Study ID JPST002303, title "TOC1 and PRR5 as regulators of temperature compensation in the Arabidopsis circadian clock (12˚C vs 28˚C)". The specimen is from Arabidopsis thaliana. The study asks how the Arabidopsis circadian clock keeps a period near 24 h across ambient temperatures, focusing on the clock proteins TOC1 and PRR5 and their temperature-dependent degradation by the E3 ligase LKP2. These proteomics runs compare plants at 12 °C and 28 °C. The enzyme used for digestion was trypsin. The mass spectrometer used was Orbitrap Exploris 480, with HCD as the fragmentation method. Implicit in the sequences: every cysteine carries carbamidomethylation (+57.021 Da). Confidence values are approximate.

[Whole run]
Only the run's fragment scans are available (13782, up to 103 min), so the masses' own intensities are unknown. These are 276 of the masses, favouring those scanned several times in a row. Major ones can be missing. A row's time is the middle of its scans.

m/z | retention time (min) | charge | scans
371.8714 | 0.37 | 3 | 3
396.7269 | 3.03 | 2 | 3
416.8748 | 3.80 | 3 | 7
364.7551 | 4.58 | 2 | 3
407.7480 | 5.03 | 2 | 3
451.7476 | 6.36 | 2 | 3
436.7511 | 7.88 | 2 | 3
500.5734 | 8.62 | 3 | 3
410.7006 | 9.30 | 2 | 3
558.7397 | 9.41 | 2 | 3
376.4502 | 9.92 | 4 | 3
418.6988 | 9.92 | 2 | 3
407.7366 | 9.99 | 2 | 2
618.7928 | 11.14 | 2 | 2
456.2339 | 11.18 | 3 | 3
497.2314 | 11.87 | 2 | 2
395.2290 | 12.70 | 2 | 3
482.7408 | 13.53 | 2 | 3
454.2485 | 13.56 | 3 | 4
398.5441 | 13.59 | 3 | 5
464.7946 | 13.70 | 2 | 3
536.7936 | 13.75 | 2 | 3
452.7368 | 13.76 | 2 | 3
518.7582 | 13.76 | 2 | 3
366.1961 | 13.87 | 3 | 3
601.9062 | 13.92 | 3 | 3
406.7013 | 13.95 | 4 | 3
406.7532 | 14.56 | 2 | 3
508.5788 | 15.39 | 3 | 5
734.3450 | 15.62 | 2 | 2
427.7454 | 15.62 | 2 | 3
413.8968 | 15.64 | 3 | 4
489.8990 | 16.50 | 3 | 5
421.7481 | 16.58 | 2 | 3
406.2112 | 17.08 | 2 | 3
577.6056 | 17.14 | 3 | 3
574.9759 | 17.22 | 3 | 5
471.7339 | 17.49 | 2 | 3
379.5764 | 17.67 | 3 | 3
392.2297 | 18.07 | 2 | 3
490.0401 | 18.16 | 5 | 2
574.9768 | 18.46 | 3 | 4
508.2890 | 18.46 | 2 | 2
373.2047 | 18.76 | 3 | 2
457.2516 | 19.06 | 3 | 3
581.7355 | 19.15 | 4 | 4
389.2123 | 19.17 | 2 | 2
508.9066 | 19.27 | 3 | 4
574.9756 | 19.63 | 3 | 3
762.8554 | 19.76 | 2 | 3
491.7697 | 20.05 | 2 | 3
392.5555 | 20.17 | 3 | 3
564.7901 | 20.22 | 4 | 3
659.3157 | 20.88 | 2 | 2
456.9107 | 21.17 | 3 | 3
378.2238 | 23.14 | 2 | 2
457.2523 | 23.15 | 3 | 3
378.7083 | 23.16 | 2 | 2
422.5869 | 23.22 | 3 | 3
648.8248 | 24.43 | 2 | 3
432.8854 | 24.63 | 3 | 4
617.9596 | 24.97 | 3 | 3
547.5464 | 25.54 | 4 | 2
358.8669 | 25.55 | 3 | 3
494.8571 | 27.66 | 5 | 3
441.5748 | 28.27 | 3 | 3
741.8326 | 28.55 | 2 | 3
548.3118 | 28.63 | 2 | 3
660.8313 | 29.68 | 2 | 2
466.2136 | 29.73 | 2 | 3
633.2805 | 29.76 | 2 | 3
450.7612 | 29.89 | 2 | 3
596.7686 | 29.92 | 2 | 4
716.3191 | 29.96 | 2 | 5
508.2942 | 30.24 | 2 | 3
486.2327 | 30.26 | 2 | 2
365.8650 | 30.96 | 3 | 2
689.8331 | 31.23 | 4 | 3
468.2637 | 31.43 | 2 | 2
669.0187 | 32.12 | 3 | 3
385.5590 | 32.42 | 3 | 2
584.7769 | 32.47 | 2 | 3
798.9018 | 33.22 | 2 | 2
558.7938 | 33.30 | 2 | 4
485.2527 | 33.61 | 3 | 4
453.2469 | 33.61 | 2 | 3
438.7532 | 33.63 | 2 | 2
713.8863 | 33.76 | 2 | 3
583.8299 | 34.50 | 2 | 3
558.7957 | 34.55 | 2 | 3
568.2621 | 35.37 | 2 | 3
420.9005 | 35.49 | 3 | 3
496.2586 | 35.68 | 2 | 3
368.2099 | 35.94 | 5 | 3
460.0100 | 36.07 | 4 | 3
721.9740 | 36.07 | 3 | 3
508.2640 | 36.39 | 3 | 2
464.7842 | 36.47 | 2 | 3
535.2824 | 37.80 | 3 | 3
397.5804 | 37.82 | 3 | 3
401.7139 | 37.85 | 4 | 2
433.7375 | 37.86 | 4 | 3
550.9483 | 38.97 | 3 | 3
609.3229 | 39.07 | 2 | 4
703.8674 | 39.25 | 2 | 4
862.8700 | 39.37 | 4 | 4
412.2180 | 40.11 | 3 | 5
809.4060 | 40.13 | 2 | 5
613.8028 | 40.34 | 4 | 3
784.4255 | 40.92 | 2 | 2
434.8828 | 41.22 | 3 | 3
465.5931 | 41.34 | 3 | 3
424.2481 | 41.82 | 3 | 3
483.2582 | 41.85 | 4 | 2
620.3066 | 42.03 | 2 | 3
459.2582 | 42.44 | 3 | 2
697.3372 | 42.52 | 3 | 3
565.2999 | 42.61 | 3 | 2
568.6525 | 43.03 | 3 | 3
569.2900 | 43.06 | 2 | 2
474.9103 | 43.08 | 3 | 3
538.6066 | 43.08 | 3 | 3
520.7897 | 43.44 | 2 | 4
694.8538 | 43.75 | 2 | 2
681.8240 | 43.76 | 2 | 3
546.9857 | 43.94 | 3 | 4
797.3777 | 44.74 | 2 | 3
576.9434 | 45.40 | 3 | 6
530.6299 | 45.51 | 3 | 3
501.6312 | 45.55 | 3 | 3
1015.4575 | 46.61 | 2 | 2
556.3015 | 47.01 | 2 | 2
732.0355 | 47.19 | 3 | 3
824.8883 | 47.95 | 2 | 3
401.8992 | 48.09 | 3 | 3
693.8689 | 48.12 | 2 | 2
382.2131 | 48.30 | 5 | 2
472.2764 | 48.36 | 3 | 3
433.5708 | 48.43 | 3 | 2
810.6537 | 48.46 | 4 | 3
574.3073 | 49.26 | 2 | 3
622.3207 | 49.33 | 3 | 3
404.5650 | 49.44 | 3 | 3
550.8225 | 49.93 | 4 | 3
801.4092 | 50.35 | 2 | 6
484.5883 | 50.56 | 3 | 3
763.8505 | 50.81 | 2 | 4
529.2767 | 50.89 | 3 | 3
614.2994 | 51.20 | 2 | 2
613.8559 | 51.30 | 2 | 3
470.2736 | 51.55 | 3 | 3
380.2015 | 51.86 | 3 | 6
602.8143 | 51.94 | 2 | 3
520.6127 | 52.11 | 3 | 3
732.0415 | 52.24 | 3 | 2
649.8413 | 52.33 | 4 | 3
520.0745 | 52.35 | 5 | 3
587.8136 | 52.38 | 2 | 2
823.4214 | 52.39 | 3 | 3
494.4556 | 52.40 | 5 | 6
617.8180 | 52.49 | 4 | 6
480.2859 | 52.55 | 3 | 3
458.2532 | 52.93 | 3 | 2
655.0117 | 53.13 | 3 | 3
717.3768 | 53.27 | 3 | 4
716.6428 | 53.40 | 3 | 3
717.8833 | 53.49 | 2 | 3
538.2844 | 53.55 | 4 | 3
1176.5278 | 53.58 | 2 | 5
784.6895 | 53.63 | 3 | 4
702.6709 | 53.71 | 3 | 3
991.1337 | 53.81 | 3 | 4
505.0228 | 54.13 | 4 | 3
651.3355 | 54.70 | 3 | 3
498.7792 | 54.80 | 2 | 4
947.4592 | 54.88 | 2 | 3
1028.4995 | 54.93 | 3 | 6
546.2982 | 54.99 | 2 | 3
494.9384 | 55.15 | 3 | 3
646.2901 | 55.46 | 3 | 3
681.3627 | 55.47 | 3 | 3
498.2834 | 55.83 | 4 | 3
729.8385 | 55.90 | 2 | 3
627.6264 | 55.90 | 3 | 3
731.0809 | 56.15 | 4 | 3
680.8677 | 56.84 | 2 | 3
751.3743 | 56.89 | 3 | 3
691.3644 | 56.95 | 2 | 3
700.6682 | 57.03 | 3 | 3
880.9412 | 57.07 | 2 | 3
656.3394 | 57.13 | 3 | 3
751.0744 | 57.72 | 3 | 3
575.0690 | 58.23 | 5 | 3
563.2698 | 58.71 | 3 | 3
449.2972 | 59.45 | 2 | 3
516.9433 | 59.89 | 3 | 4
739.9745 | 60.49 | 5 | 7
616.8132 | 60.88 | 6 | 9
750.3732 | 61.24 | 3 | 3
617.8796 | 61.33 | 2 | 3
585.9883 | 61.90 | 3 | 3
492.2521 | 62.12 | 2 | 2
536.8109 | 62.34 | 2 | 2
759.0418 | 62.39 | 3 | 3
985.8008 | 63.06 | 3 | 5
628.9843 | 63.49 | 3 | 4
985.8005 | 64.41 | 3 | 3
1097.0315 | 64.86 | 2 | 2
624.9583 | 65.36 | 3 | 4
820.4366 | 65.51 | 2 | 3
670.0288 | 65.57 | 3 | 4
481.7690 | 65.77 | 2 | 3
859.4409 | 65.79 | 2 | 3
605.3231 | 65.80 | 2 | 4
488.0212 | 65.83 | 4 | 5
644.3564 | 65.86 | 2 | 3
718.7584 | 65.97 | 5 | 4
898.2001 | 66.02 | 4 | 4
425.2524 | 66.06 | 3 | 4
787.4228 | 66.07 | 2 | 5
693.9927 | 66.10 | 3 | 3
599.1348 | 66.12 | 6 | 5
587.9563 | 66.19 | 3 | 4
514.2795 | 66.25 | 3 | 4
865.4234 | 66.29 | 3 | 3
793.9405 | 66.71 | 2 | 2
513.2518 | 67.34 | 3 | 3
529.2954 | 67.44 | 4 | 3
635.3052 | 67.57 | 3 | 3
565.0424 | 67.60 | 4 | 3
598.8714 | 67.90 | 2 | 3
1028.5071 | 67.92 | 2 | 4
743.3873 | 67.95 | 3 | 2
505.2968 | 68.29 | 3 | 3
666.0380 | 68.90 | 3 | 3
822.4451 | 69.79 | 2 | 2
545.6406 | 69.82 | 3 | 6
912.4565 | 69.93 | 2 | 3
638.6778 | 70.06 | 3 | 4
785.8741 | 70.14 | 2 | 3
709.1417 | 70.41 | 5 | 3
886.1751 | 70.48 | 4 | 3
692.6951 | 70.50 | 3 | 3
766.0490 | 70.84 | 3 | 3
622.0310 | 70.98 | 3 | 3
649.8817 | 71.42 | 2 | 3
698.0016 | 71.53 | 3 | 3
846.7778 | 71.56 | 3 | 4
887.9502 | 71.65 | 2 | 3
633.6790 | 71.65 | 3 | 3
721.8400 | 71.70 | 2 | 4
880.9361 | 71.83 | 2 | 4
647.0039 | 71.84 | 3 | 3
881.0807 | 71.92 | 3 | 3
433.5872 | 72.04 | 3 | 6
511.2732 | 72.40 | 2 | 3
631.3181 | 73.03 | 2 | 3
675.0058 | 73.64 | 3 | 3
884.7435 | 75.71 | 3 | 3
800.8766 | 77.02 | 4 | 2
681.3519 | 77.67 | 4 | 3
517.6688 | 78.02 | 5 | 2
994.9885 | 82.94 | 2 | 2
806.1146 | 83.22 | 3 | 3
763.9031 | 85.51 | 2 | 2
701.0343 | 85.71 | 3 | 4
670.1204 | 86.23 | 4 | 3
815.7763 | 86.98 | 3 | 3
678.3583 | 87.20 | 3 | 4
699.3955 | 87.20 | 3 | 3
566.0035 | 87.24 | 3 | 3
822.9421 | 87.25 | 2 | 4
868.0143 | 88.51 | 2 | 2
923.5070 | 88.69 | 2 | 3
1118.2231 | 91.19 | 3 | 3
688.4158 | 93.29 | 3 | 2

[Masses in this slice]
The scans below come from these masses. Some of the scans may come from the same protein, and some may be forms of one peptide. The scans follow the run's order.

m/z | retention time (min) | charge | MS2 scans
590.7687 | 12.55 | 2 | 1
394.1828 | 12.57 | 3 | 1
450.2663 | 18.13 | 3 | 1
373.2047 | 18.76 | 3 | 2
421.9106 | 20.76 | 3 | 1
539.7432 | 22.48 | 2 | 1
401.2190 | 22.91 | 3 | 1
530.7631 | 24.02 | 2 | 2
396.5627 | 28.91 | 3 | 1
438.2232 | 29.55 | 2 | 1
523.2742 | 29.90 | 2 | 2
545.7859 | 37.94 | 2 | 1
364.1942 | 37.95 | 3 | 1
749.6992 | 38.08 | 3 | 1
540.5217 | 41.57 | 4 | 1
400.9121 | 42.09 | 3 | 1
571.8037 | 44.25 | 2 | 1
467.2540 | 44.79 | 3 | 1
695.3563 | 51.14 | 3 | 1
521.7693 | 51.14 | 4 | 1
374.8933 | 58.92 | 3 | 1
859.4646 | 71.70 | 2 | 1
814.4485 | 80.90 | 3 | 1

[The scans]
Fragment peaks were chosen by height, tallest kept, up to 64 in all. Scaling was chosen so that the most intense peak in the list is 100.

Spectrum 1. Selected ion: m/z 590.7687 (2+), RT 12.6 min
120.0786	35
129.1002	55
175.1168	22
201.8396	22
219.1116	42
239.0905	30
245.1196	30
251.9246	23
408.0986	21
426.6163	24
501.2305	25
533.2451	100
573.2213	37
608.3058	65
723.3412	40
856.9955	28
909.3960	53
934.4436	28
Top candidate: DRGEDAAGFSR
Reliability: 90%
Other contenders: none in contention
Peak identities:
y10(2+) 533.2451
y6 608.3058
y9 909.3960
y7 723.3412
b5 573.2213
immonium F 120.0786
y2-NH3 245.1196
y1 175.1168

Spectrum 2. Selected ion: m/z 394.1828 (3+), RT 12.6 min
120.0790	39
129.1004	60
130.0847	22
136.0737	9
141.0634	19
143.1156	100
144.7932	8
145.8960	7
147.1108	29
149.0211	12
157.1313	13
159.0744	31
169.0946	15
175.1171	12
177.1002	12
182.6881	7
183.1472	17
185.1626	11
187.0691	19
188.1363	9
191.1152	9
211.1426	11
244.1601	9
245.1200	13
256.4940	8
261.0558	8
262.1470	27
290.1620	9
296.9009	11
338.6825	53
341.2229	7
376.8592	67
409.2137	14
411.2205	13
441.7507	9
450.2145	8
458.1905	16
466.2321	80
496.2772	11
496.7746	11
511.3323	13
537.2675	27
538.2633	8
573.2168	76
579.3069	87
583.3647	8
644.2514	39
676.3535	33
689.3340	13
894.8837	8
Top candidate: DRGEDAAGFSR
Reliability: 99%
Other contenders: none in contention
Peak identities:
y4 466.2321
b5 573.2168
immonium F 120.0790
b6 644.2514
y2 262.1470
y5 537.2675
b4 458.1905
y3 409.2137
y2-NH3 245.1200
y1 175.1171

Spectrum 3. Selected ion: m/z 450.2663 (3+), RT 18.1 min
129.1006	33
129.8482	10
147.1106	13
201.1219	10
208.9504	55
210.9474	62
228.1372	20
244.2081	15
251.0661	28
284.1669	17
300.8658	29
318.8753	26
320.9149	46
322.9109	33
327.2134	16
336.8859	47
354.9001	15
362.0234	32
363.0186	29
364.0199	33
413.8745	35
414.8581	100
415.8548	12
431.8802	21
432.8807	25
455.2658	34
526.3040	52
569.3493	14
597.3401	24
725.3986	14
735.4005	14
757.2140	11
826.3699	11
Top candidate: RAVQAAQVLQHK
Reliability: 99%
Other contenders: none in contention
Peak identities:
b5 526.3040
b4 455.2658
y1-H2O 129.1006
b6 597.3401
b4(2+) 228.1372
y2 284.1669
b3 327.2134
b7 725.3986
a6 569.3493
y6-NH3 735.4005
y1 147.1106

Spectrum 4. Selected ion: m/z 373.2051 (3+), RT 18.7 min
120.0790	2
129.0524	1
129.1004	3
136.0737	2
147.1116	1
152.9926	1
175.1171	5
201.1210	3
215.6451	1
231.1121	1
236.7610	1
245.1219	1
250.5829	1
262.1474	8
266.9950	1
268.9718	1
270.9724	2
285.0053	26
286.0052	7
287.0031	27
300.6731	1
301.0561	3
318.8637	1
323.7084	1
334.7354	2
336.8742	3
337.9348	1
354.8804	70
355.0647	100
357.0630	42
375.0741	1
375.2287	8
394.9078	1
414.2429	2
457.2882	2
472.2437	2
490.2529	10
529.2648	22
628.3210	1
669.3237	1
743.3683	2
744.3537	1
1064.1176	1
Top candidate: LRGSDVDISR
Reliability: 98%
Other contenders: none in contention
Peak identities:
b5 529.2648
y4 490.2529
y2 262.1474
y3 375.2287
y1 175.1171
b9(2+) 472.2437
b4 414.2429
b7 743.3683
y2-NH3 245.1219
b6 628.3210

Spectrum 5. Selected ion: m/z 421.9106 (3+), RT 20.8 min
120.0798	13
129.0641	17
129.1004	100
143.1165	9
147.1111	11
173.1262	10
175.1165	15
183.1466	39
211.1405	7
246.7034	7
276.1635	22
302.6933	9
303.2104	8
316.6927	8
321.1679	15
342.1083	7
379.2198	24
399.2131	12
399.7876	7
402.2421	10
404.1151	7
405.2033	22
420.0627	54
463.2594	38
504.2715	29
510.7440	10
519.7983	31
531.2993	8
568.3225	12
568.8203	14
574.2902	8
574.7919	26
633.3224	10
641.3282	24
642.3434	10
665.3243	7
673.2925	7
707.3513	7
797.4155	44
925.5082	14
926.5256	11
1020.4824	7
Top candidate: GAPLKGVHVETR
Reliability: 99%
Other contenders: none in contention
Peak identities:
y7 797.4155
y8(2+) 463.2594
y9(2+) 519.7983
y4 504.2715
y5 641.3282
y10(3+) 379.2198
y3 405.2033
y2 276.1635
b2 129.0641
y1 175.1165
y5(2+) 321.1679
y8 925.5082
y10(2+) M+1 568.8203
y7(2+) 399.2131
y10(2+) 568.3225

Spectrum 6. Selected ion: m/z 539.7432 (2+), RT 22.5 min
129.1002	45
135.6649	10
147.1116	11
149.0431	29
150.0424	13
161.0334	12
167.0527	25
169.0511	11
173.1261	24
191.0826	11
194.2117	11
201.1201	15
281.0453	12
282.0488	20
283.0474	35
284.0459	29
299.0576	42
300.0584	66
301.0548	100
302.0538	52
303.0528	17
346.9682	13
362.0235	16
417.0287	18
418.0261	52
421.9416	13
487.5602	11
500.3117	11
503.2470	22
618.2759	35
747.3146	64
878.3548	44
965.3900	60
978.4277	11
Top candidate: LSMEDAQER
Reliability: 99%
Other contenders: none in contention
Peak identities:
y6 747.3146
y8 965.3900
y7 878.3548
y5 618.2759
a2 173.1261
y4 503.2470
b2 201.1201

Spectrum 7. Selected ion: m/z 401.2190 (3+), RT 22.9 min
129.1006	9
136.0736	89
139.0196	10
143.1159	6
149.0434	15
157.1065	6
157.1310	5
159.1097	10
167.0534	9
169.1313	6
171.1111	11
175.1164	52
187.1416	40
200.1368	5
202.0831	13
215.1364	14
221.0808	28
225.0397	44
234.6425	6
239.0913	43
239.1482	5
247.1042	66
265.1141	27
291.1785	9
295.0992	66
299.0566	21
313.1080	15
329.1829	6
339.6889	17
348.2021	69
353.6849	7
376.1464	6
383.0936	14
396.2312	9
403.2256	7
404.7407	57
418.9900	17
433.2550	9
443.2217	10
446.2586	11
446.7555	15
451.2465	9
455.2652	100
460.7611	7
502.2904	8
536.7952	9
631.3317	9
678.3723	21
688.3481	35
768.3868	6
Top candidate: EYTINLHRR
Reliability: 99%
Other contenders: none in contention
Peak identities:
y7(2+) 455.2652
immonium Y 136.0736
y5(2+) 348.2021
y6(2+) 404.7407
y1 175.1164
internal TI-CO 187.1416
a2 265.1141
y5-NH3 678.3723
y5-NH3(2+) 339.6889
y7-NH3(2+) 446.7555
internal TI 215.1364
y7-H2O(2+) 446.2586
y3-NH3 451.2465
y6-NH3(2+) 396.2312
y8(2+) 536.7952
y4(2+) 291.1785
y3(2+) 234.6425
b3-H2O 376.1464
y1-H2O 157.1065

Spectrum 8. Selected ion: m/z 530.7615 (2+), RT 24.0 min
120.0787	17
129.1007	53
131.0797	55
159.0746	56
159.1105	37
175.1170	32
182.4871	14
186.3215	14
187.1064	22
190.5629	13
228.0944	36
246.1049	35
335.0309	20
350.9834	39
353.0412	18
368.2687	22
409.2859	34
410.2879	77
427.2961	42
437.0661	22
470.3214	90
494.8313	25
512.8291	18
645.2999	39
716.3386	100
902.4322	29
Top candidate: SASVADAFHR
Reliability: 99%
Other contenders: none in contention
Peak identities:
y6 716.3386
b2 159.0746
a2 131.0797
y5 645.2999
internal SV-CO 159.1105
b3-H2O 228.0944
b3 246.1049
y1 175.1170
y8 902.4322
internal SV 187.1064
immonium F 120.0787

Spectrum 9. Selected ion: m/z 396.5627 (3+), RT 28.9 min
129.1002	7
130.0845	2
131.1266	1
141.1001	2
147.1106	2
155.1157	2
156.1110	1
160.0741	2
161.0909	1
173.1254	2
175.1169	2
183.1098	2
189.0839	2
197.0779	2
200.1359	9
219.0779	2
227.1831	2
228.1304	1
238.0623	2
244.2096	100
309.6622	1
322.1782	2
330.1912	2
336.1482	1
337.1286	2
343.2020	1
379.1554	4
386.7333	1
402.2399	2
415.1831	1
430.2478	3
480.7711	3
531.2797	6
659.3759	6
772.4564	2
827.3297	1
Top candidate: NITSLKENIR
Reliability: 99%
Other contenders: none in contention
Peak identities:
a2 200.1359
y5 659.3759
y4 531.2797
y8(2+) 480.7711
y7(2+) 430.2478
y3 402.2399
y1 175.1169
y5(2+) 330.1912
y6 772.4564
y6(2+) 386.7333
b2 228.1304

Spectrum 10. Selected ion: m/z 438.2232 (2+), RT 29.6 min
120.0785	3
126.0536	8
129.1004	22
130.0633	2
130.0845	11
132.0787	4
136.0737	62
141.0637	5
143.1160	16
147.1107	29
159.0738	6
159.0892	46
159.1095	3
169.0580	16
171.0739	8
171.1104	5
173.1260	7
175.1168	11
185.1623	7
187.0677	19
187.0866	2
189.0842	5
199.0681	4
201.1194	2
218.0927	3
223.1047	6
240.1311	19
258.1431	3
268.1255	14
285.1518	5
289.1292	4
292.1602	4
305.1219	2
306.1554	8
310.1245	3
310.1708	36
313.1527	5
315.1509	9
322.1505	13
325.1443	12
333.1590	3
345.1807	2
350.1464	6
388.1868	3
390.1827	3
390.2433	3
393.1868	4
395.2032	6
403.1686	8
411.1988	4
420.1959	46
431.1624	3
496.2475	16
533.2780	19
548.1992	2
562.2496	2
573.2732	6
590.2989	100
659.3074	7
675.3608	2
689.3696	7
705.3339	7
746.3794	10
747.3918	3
Top candidate: EGVGLNMR
Reliability: 99%
Other contenders: none in contention
Peak identities:
y5 590.2989
y3 420.1959
y4 533.2780
b2 187.0677
b2-H2O 169.0580
b3-H2O 268.1255
b4-H2O 325.1443
y1 175.1168
y7 746.3794
y3-NH3 403.1686
y2 306.1554
y6 689.3696
a2 159.0738
y5-NH3 573.2732
internal GLN 285.1518
y2-NH3 289.1292
a3 258.1431

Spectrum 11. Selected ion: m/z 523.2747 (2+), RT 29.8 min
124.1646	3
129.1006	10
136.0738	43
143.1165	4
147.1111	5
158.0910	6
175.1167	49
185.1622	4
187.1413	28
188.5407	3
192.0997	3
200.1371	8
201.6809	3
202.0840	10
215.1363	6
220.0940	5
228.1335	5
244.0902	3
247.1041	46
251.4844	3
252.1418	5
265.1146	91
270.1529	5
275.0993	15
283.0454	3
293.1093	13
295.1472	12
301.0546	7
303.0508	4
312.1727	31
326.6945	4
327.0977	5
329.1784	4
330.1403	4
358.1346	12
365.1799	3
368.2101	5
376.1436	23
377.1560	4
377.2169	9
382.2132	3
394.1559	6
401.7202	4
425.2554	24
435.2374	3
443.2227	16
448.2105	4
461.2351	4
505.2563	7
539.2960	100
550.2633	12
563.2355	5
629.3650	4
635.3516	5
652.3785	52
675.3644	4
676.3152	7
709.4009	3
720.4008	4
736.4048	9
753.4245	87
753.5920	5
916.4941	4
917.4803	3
Compared with scan 7, the neutral mass is about 156.10 Da lighter. Recurring here: scan 7's y1. Moved by the same mass, divided by the ion's charge: scan 7's y5(2+) to 270.1529 (y4(2+) here), y6(2+) to 326.6945 (y5(2+) here), y7(2+) to 377.2169 (y6(2+) here).
Top candidate: EYTINLHR
Reliability: 99%
Other contenders: none in contention
Peak identities:
y4 539.2960
a2 265.1146
y6 753.4245
y5 652.3785
y1 175.1167
immonium Y 136.0738
y2 312.1727
internal TI-CO 187.1413
y3 425.2554
b3-H2O 376.1436
b2-H2O 275.0993
b2 293.1093
y2-NH3 295.1472
y6-NH3 736.4048
y6(2+) 377.2169
internal IN-CO 200.1371
b3 394.1559
internal TI 215.1363
y1-NH3 158.0910
y6-H2O(2+) 368.2101
internal IN 228.1335
y5-NH3 635.3516
y4(2+) 270.1529
internal TIN 329.1784
y5(2+) 326.6945
y7 916.4941

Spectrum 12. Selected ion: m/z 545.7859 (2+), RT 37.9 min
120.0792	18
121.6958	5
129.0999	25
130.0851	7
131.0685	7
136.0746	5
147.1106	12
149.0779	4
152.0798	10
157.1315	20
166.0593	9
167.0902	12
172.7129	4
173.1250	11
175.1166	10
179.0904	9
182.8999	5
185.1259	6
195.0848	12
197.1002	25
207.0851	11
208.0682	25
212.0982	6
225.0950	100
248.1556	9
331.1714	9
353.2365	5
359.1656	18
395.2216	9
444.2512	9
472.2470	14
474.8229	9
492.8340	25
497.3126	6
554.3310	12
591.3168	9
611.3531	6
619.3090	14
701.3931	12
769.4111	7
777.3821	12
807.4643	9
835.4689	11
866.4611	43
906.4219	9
Top candidate: SHPGGFLFTK
Reliability: 99%
Other contenders: none in contention
Peak identities:
b2 225.0950
y8 866.4611
a2 197.1002
y1-H2O 129.0999
immonium F 120.0792
internal PGGF 359.1656
internal PGGFL 472.2470
internal PGGFLF 619.3090
y1 147.1106
b2-H2O 207.0851
y2 248.1556
y3 395.2216
y7 769.4111
y1-NH3 130.0851
internal PGG 212.0982
Probably co-isolated: TPLRPGGGVVFGPRPK (3+, m/z 545.65): y4 497.3126, y5 554.3310, y6 701.3931, b9 835.4689

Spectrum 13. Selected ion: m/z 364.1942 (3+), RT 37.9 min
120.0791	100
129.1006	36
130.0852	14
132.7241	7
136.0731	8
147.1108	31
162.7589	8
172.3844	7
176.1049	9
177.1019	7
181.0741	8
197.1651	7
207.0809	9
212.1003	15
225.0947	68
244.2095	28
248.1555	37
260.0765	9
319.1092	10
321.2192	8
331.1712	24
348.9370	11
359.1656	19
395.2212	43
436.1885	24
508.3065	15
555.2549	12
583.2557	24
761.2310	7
The same neutral mass as scan 12, in a different charge state and at about the same time. The peaks in common include scan 12's b2, y1, y2 and y3.
Top candidate: SHPGGFLFTK
Reliability: 99%
Other contenders: none in contention
Peak identities:
immonium F 120.0791
b2 225.0947
y3 395.2212
y2 248.1555
y1-H2O 129.1006
y1 147.1108
b5 436.1885
b6 583.2557
internal PGGF 359.1656
internal PGG 212.1003
y4 508.3065
y1-NH3 130.0852

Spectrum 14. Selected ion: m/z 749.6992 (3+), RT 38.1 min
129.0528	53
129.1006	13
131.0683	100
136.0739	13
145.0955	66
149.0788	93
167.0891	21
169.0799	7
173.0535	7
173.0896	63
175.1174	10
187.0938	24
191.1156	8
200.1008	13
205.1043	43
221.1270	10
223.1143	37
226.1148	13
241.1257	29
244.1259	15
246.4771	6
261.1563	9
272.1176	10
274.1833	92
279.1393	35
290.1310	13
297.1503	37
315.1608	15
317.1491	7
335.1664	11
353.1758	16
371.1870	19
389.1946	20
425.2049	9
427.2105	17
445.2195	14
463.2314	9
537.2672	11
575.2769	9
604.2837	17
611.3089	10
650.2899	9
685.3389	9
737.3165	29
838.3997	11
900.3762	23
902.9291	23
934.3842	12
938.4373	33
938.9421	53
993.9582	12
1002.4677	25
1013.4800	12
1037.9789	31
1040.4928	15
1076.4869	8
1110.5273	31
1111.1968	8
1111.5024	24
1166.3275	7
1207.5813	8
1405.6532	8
Top candidate: TAAQAENRPTPPLYSCTDVR
Reliability: 99%
Other contenders: none in contention
Peak identities:
y2 274.1833
a2 145.0955
b2 173.0896
y16(2+) M+1 938.9421
y16(2+) 938.4373
y18(2+) 1037.9789
y9 1110.5273
y6 737.3165
y17(2+) 1002.4677
y7 900.3762
y15(2+) 902.9291
y10(2+) 604.2837
b10 1040.4928
b3 244.1259
b3-H2O 226.1148
immonium Y 136.0739
y8 1013.4800
y17-NH3(2+) 993.9582
y14(2+) 838.3997
y1 175.1174
b5-H2O 425.2049
y5 650.2899
y12 1405.6532
y10 1207.5813

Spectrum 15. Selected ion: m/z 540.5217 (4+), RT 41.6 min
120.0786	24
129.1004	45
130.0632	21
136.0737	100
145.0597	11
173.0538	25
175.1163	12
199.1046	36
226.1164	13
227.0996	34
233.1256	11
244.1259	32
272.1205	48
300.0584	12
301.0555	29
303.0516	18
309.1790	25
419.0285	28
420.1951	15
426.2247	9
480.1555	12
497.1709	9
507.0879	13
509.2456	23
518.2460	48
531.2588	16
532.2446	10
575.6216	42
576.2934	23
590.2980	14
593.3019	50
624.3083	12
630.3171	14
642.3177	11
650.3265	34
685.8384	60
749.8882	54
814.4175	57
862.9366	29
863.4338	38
Relative to scan 10, this peptide measures about 1283.63 Da heavier. Recurring here: that scan's y1, y3 and y5.
Top candidate: DGVYPEKANPGREGVGLNMR
Reliability: 99%
Other contenders: none in contention
Peak identities:
immonium Y 136.0737
y13(2+) 685.8384
y15(2+) 814.4175
y14(2+) 749.8882
y11(2+) 593.3019
b3 272.1205
y16(3+) 575.6216
y16(2+) M+1 863.4338
internal PE-CO 199.1046
y12(2+) 650.3265
internal PE 227.0996
a3 244.1259
y16(2+) 862.9366
b2 173.0538
y3 420.1951
y5 590.2980
y1 175.1163
a2 145.0597

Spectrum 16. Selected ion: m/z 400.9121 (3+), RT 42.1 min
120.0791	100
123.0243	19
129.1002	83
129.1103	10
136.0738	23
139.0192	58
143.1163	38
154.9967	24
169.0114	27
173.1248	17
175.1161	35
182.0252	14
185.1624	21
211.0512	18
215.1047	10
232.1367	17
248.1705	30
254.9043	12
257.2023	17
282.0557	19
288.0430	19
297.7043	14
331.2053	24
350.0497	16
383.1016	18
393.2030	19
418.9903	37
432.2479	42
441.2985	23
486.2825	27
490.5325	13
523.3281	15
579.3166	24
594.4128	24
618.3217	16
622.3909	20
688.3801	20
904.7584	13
Top candidate: VIRGPVFTVGR
Reliability: 99%
Other contenders: none in contention
Peak identities:
immonium F 120.0791
y4 432.2479
y1 175.1161
y5 579.3166
y3 331.2053
a2 185.1624
b6 622.3909
y2 232.1367
b5 523.3281
immonium R 129.1103

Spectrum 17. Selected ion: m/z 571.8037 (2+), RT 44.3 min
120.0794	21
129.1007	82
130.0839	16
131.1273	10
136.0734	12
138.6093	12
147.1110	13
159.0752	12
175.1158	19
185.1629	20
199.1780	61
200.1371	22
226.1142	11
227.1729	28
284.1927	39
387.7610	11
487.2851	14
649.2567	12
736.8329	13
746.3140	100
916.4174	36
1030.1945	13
Top candidate: LIGLPEACNR
Reliability: 90%
Other contenders: none in contention
Peak identities:
y6 746.3140
a2 199.1780
b3 284.1927
y8 916.4174
b2 227.1729
y1 175.1158
y5 649.2567

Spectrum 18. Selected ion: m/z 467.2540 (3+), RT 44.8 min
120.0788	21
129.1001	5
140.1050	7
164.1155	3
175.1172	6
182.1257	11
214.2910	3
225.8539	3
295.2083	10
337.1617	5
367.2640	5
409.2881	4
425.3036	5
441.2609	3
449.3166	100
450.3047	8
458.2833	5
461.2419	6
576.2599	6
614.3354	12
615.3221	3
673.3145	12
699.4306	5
Top candidate: RLMVNLPDATNR
Reliability: 90%
Other contenders: none in contention
Peak identities:
y6 673.3145
b5 614.3354
y1 175.1172
y4 461.2419
y5 576.2599
y6(2+) 337.1617

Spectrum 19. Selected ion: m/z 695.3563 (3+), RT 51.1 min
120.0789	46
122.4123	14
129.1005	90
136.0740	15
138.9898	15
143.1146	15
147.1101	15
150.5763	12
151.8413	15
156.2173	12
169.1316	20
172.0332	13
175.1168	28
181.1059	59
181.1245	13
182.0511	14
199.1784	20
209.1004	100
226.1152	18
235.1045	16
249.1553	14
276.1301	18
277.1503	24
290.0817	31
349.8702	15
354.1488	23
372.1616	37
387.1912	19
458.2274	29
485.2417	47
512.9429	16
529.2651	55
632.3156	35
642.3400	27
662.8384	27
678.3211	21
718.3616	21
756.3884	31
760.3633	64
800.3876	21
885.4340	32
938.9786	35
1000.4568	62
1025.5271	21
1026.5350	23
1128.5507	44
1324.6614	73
Top candidate: HAYIFQPVKDENLAAPDR
Reliability: 99%
Other contenders: none in contention
Peak identities:
b2 209.1004
y12 1324.6614
b6 760.3633
y9 1000.4568
a2 181.1059
y5 529.2651
b4 485.2417
immonium F 120.0789
y10 1128.5507
b3 372.1616
b5 632.3156
y8 885.4340
y7 756.3884
y4 458.2274
y1 175.1168
y12(2+) 662.8384
y6 642.3400
internal YI 277.1503
b3-H2O 354.1488
y13-NH3(2+) 718.3616
y3 387.1912
internal QP 226.1152
internal FQ 276.1301
internal AY 235.1045
immonium Y 136.0740
internal YI-CO 249.1553

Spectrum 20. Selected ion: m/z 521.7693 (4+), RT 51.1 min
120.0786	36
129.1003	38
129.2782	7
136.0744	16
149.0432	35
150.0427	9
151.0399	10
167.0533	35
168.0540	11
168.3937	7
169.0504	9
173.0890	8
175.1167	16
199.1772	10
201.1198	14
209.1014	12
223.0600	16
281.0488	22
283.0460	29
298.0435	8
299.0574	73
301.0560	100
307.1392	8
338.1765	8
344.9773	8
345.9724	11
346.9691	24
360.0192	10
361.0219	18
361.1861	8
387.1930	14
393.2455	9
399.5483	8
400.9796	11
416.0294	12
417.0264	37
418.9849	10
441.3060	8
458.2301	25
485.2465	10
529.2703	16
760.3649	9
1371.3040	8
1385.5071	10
Same neutral mass as scan 19, in a different charge state and at about the same time. The peaks in common include that scan's b2, b4, b6, y1, y3, y4 and y5.
Top candidate: HAYIFQPVKDENLAAPDR
Reliability: 90%
Other contenders: none in contention
Peak identities:
immonium F 120.0786
y4 458.2301
y1 175.1167
immonium Y 136.0744
y5 529.2703
y3 387.1930
b2 209.1014
b4 485.2465
b6 760.3649

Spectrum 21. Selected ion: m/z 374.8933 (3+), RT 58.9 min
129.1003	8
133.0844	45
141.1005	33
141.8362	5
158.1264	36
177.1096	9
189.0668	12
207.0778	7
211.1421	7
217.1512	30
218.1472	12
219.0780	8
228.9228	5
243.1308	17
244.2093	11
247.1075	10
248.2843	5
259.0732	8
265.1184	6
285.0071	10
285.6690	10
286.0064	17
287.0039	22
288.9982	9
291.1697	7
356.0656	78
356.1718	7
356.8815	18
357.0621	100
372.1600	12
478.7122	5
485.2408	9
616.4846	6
Top candidate: SFHLLPPIAK
Reliability: 90%
Other contenders: none in contention
Peak identities:
b4(2+) 243.1308
b3 372.1600
y2 218.1472

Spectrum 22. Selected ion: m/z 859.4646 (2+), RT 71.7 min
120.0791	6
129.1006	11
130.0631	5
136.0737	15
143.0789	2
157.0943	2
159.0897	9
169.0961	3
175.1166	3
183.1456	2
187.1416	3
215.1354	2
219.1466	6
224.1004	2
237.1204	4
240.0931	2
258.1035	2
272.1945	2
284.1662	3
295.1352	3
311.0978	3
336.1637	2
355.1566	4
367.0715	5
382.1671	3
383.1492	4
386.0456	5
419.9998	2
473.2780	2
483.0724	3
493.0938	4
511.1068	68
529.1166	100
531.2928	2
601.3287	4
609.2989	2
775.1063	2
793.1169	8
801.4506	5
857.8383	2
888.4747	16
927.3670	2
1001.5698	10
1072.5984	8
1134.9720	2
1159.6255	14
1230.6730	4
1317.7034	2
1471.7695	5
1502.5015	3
Top candidate: FVGPSASAISSLQGQLR
Reliability: 99%
Other contenders: none in contention
Peak identities:
y8 888.4747
y11 1159.6255
y9 1001.5698
y10 1072.5984
immonium F 120.0791
a2 219.1466
y7 801.4506
y15 1471.7695
y5 601.3287
y12 1230.6730
y1 175.1166
y4 473.2780
y13 1317.7034

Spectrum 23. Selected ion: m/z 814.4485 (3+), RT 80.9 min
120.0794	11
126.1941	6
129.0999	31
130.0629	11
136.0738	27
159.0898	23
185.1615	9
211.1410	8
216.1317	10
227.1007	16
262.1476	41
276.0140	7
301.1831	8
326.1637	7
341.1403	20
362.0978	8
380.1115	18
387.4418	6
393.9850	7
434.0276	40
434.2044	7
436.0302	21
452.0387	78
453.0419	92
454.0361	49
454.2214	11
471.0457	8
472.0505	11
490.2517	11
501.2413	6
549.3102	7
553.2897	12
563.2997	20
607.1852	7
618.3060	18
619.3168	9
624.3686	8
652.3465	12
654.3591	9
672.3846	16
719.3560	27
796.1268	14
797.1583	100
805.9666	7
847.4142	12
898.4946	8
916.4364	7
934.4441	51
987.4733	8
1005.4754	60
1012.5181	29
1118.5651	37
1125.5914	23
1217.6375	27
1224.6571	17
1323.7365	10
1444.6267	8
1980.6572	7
Top candidate: SKLETLPENIVVIASQTQLDSR
Reliability: 90%
Other contenders: none in contention
Peak identities:
y9 1005.4754
y8 934.4441
y2 262.1476
y10 1118.5651
b9 1012.5181
y11 1217.6375
y6 719.3560
b21-NH3(2+) 1125.5914
internal PEN 341.1403
b10(2+) 563.2997
b11 1224.6571
b6 672.3846
y7 847.4142
internal PENIV 553.2897
y4 490.2517
internal LPEN 454.2214
b12 1323.7365
b2 216.1317
y9-H2O 987.4733
y8-H2O 916.4364

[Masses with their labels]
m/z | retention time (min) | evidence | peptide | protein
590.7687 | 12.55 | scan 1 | DRGEDAAGFSR | OBE4
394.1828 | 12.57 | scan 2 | DRGEDAAGFSR | OBE4
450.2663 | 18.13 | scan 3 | RAVQAAQVLQHK | AAA+ ATPase domain-containing protein (A0A178UYB6)
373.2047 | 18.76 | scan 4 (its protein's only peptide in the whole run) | LRGSDVDISR | ERD6 (rests on one peptide)
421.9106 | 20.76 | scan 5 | GAPLKGVHVETR | AAA+ ATPase domain-containing protein (A0A178UYB6)
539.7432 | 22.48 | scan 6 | LSMEDAQER | OBE4
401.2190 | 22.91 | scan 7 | EYTINLHRR | RPL31C (or a close relative)
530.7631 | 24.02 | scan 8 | SASVADAFHR | OBE4
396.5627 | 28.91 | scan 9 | NITSLKENIR | OBE4
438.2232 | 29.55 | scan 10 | EGVGLNMR | psaD1 (or a close relative)
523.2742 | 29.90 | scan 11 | EYTINLHR | RPL31C (or a close relative)
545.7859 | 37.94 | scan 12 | SHPGGFLFTK | AAA+ ATPase domain-containing protein (A0A178UYB6)
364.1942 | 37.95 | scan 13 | SHPGGFLFTK | AAA+ ATPase domain-containing protein (A0A178UYB6)
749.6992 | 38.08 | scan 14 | TAAQAENRPTPPLYSCTDVR | AAA+ ATPase domain-containing protein (A0A178UYB6)
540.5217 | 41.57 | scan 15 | DGVYPEKANPGREGVGLNMR | psaD1 (or a close relative)
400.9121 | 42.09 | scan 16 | VIRGPVFTVGR | AAA+ ATPase domain-containing protein (A0A178UYB6)
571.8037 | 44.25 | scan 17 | LIGLPEACNR | OBE4
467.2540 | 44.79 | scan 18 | RLMVNLPDATNR | AAA+ ATPase domain-containing protein (A0A178UYB6)
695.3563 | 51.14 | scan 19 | HAYIFQPVKDENLAAPDR | AAA+ ATPase domain-containing protein (A0A178UYB6)
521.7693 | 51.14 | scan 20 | HAYIFQPVKDENLAAPDR | AAA+ ATPase domain-containing protein (A0A178UYB6)
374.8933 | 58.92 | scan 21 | SFHLLPPIAK | AAA+ ATPase domain-containing protein (A0A178UYB6)
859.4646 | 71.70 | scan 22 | FVGPSASAISSLQGQLR | AAA+ ATPase domain-containing protein (A0A178UYB6)
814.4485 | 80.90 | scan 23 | SKLETLPENIVVIASQTQLDSR | AAA+ ATPase domain-containing protein (A0A178UYB6)

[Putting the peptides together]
- Scans 1, 2, 6, 8, 9 and 17: 5 peptides of Protein OBERON 4 (OBE4, Q84TI3). These scans cover residues 43-53, 726-735, 959-968, 1024-1033 and 1109-1117 of its 1162 residues.
- Scans 3, 5, 12, 13, 14, 16, 18, 19, 20, 21, 22 and 23: 10 peptides of AAA+ ATPase domain-containing protein (At4g02480, A0A178UYB6). These scans cover residues 159-169, 239-256, 267-278, 302-311, 565-576, 620-636, 743-764, 768-777, 1127-1138 and 1196-1215 of its 1265 residues.
- Scans 7 and 11: 2 peptides of Large ribosomal subunit protein eL31x (RPL31C, P51420). These scans cover residues 15-23 of its 119 residues. Each could also come from a close relative.
- Scans 10 and 15: 2 peptides of Photosystem I reaction center subunit II-1, chloroplastic (psaD1, Q9S7H1). These scans cover residues 168-187 of its 208 residues. Each could also come from a close relative.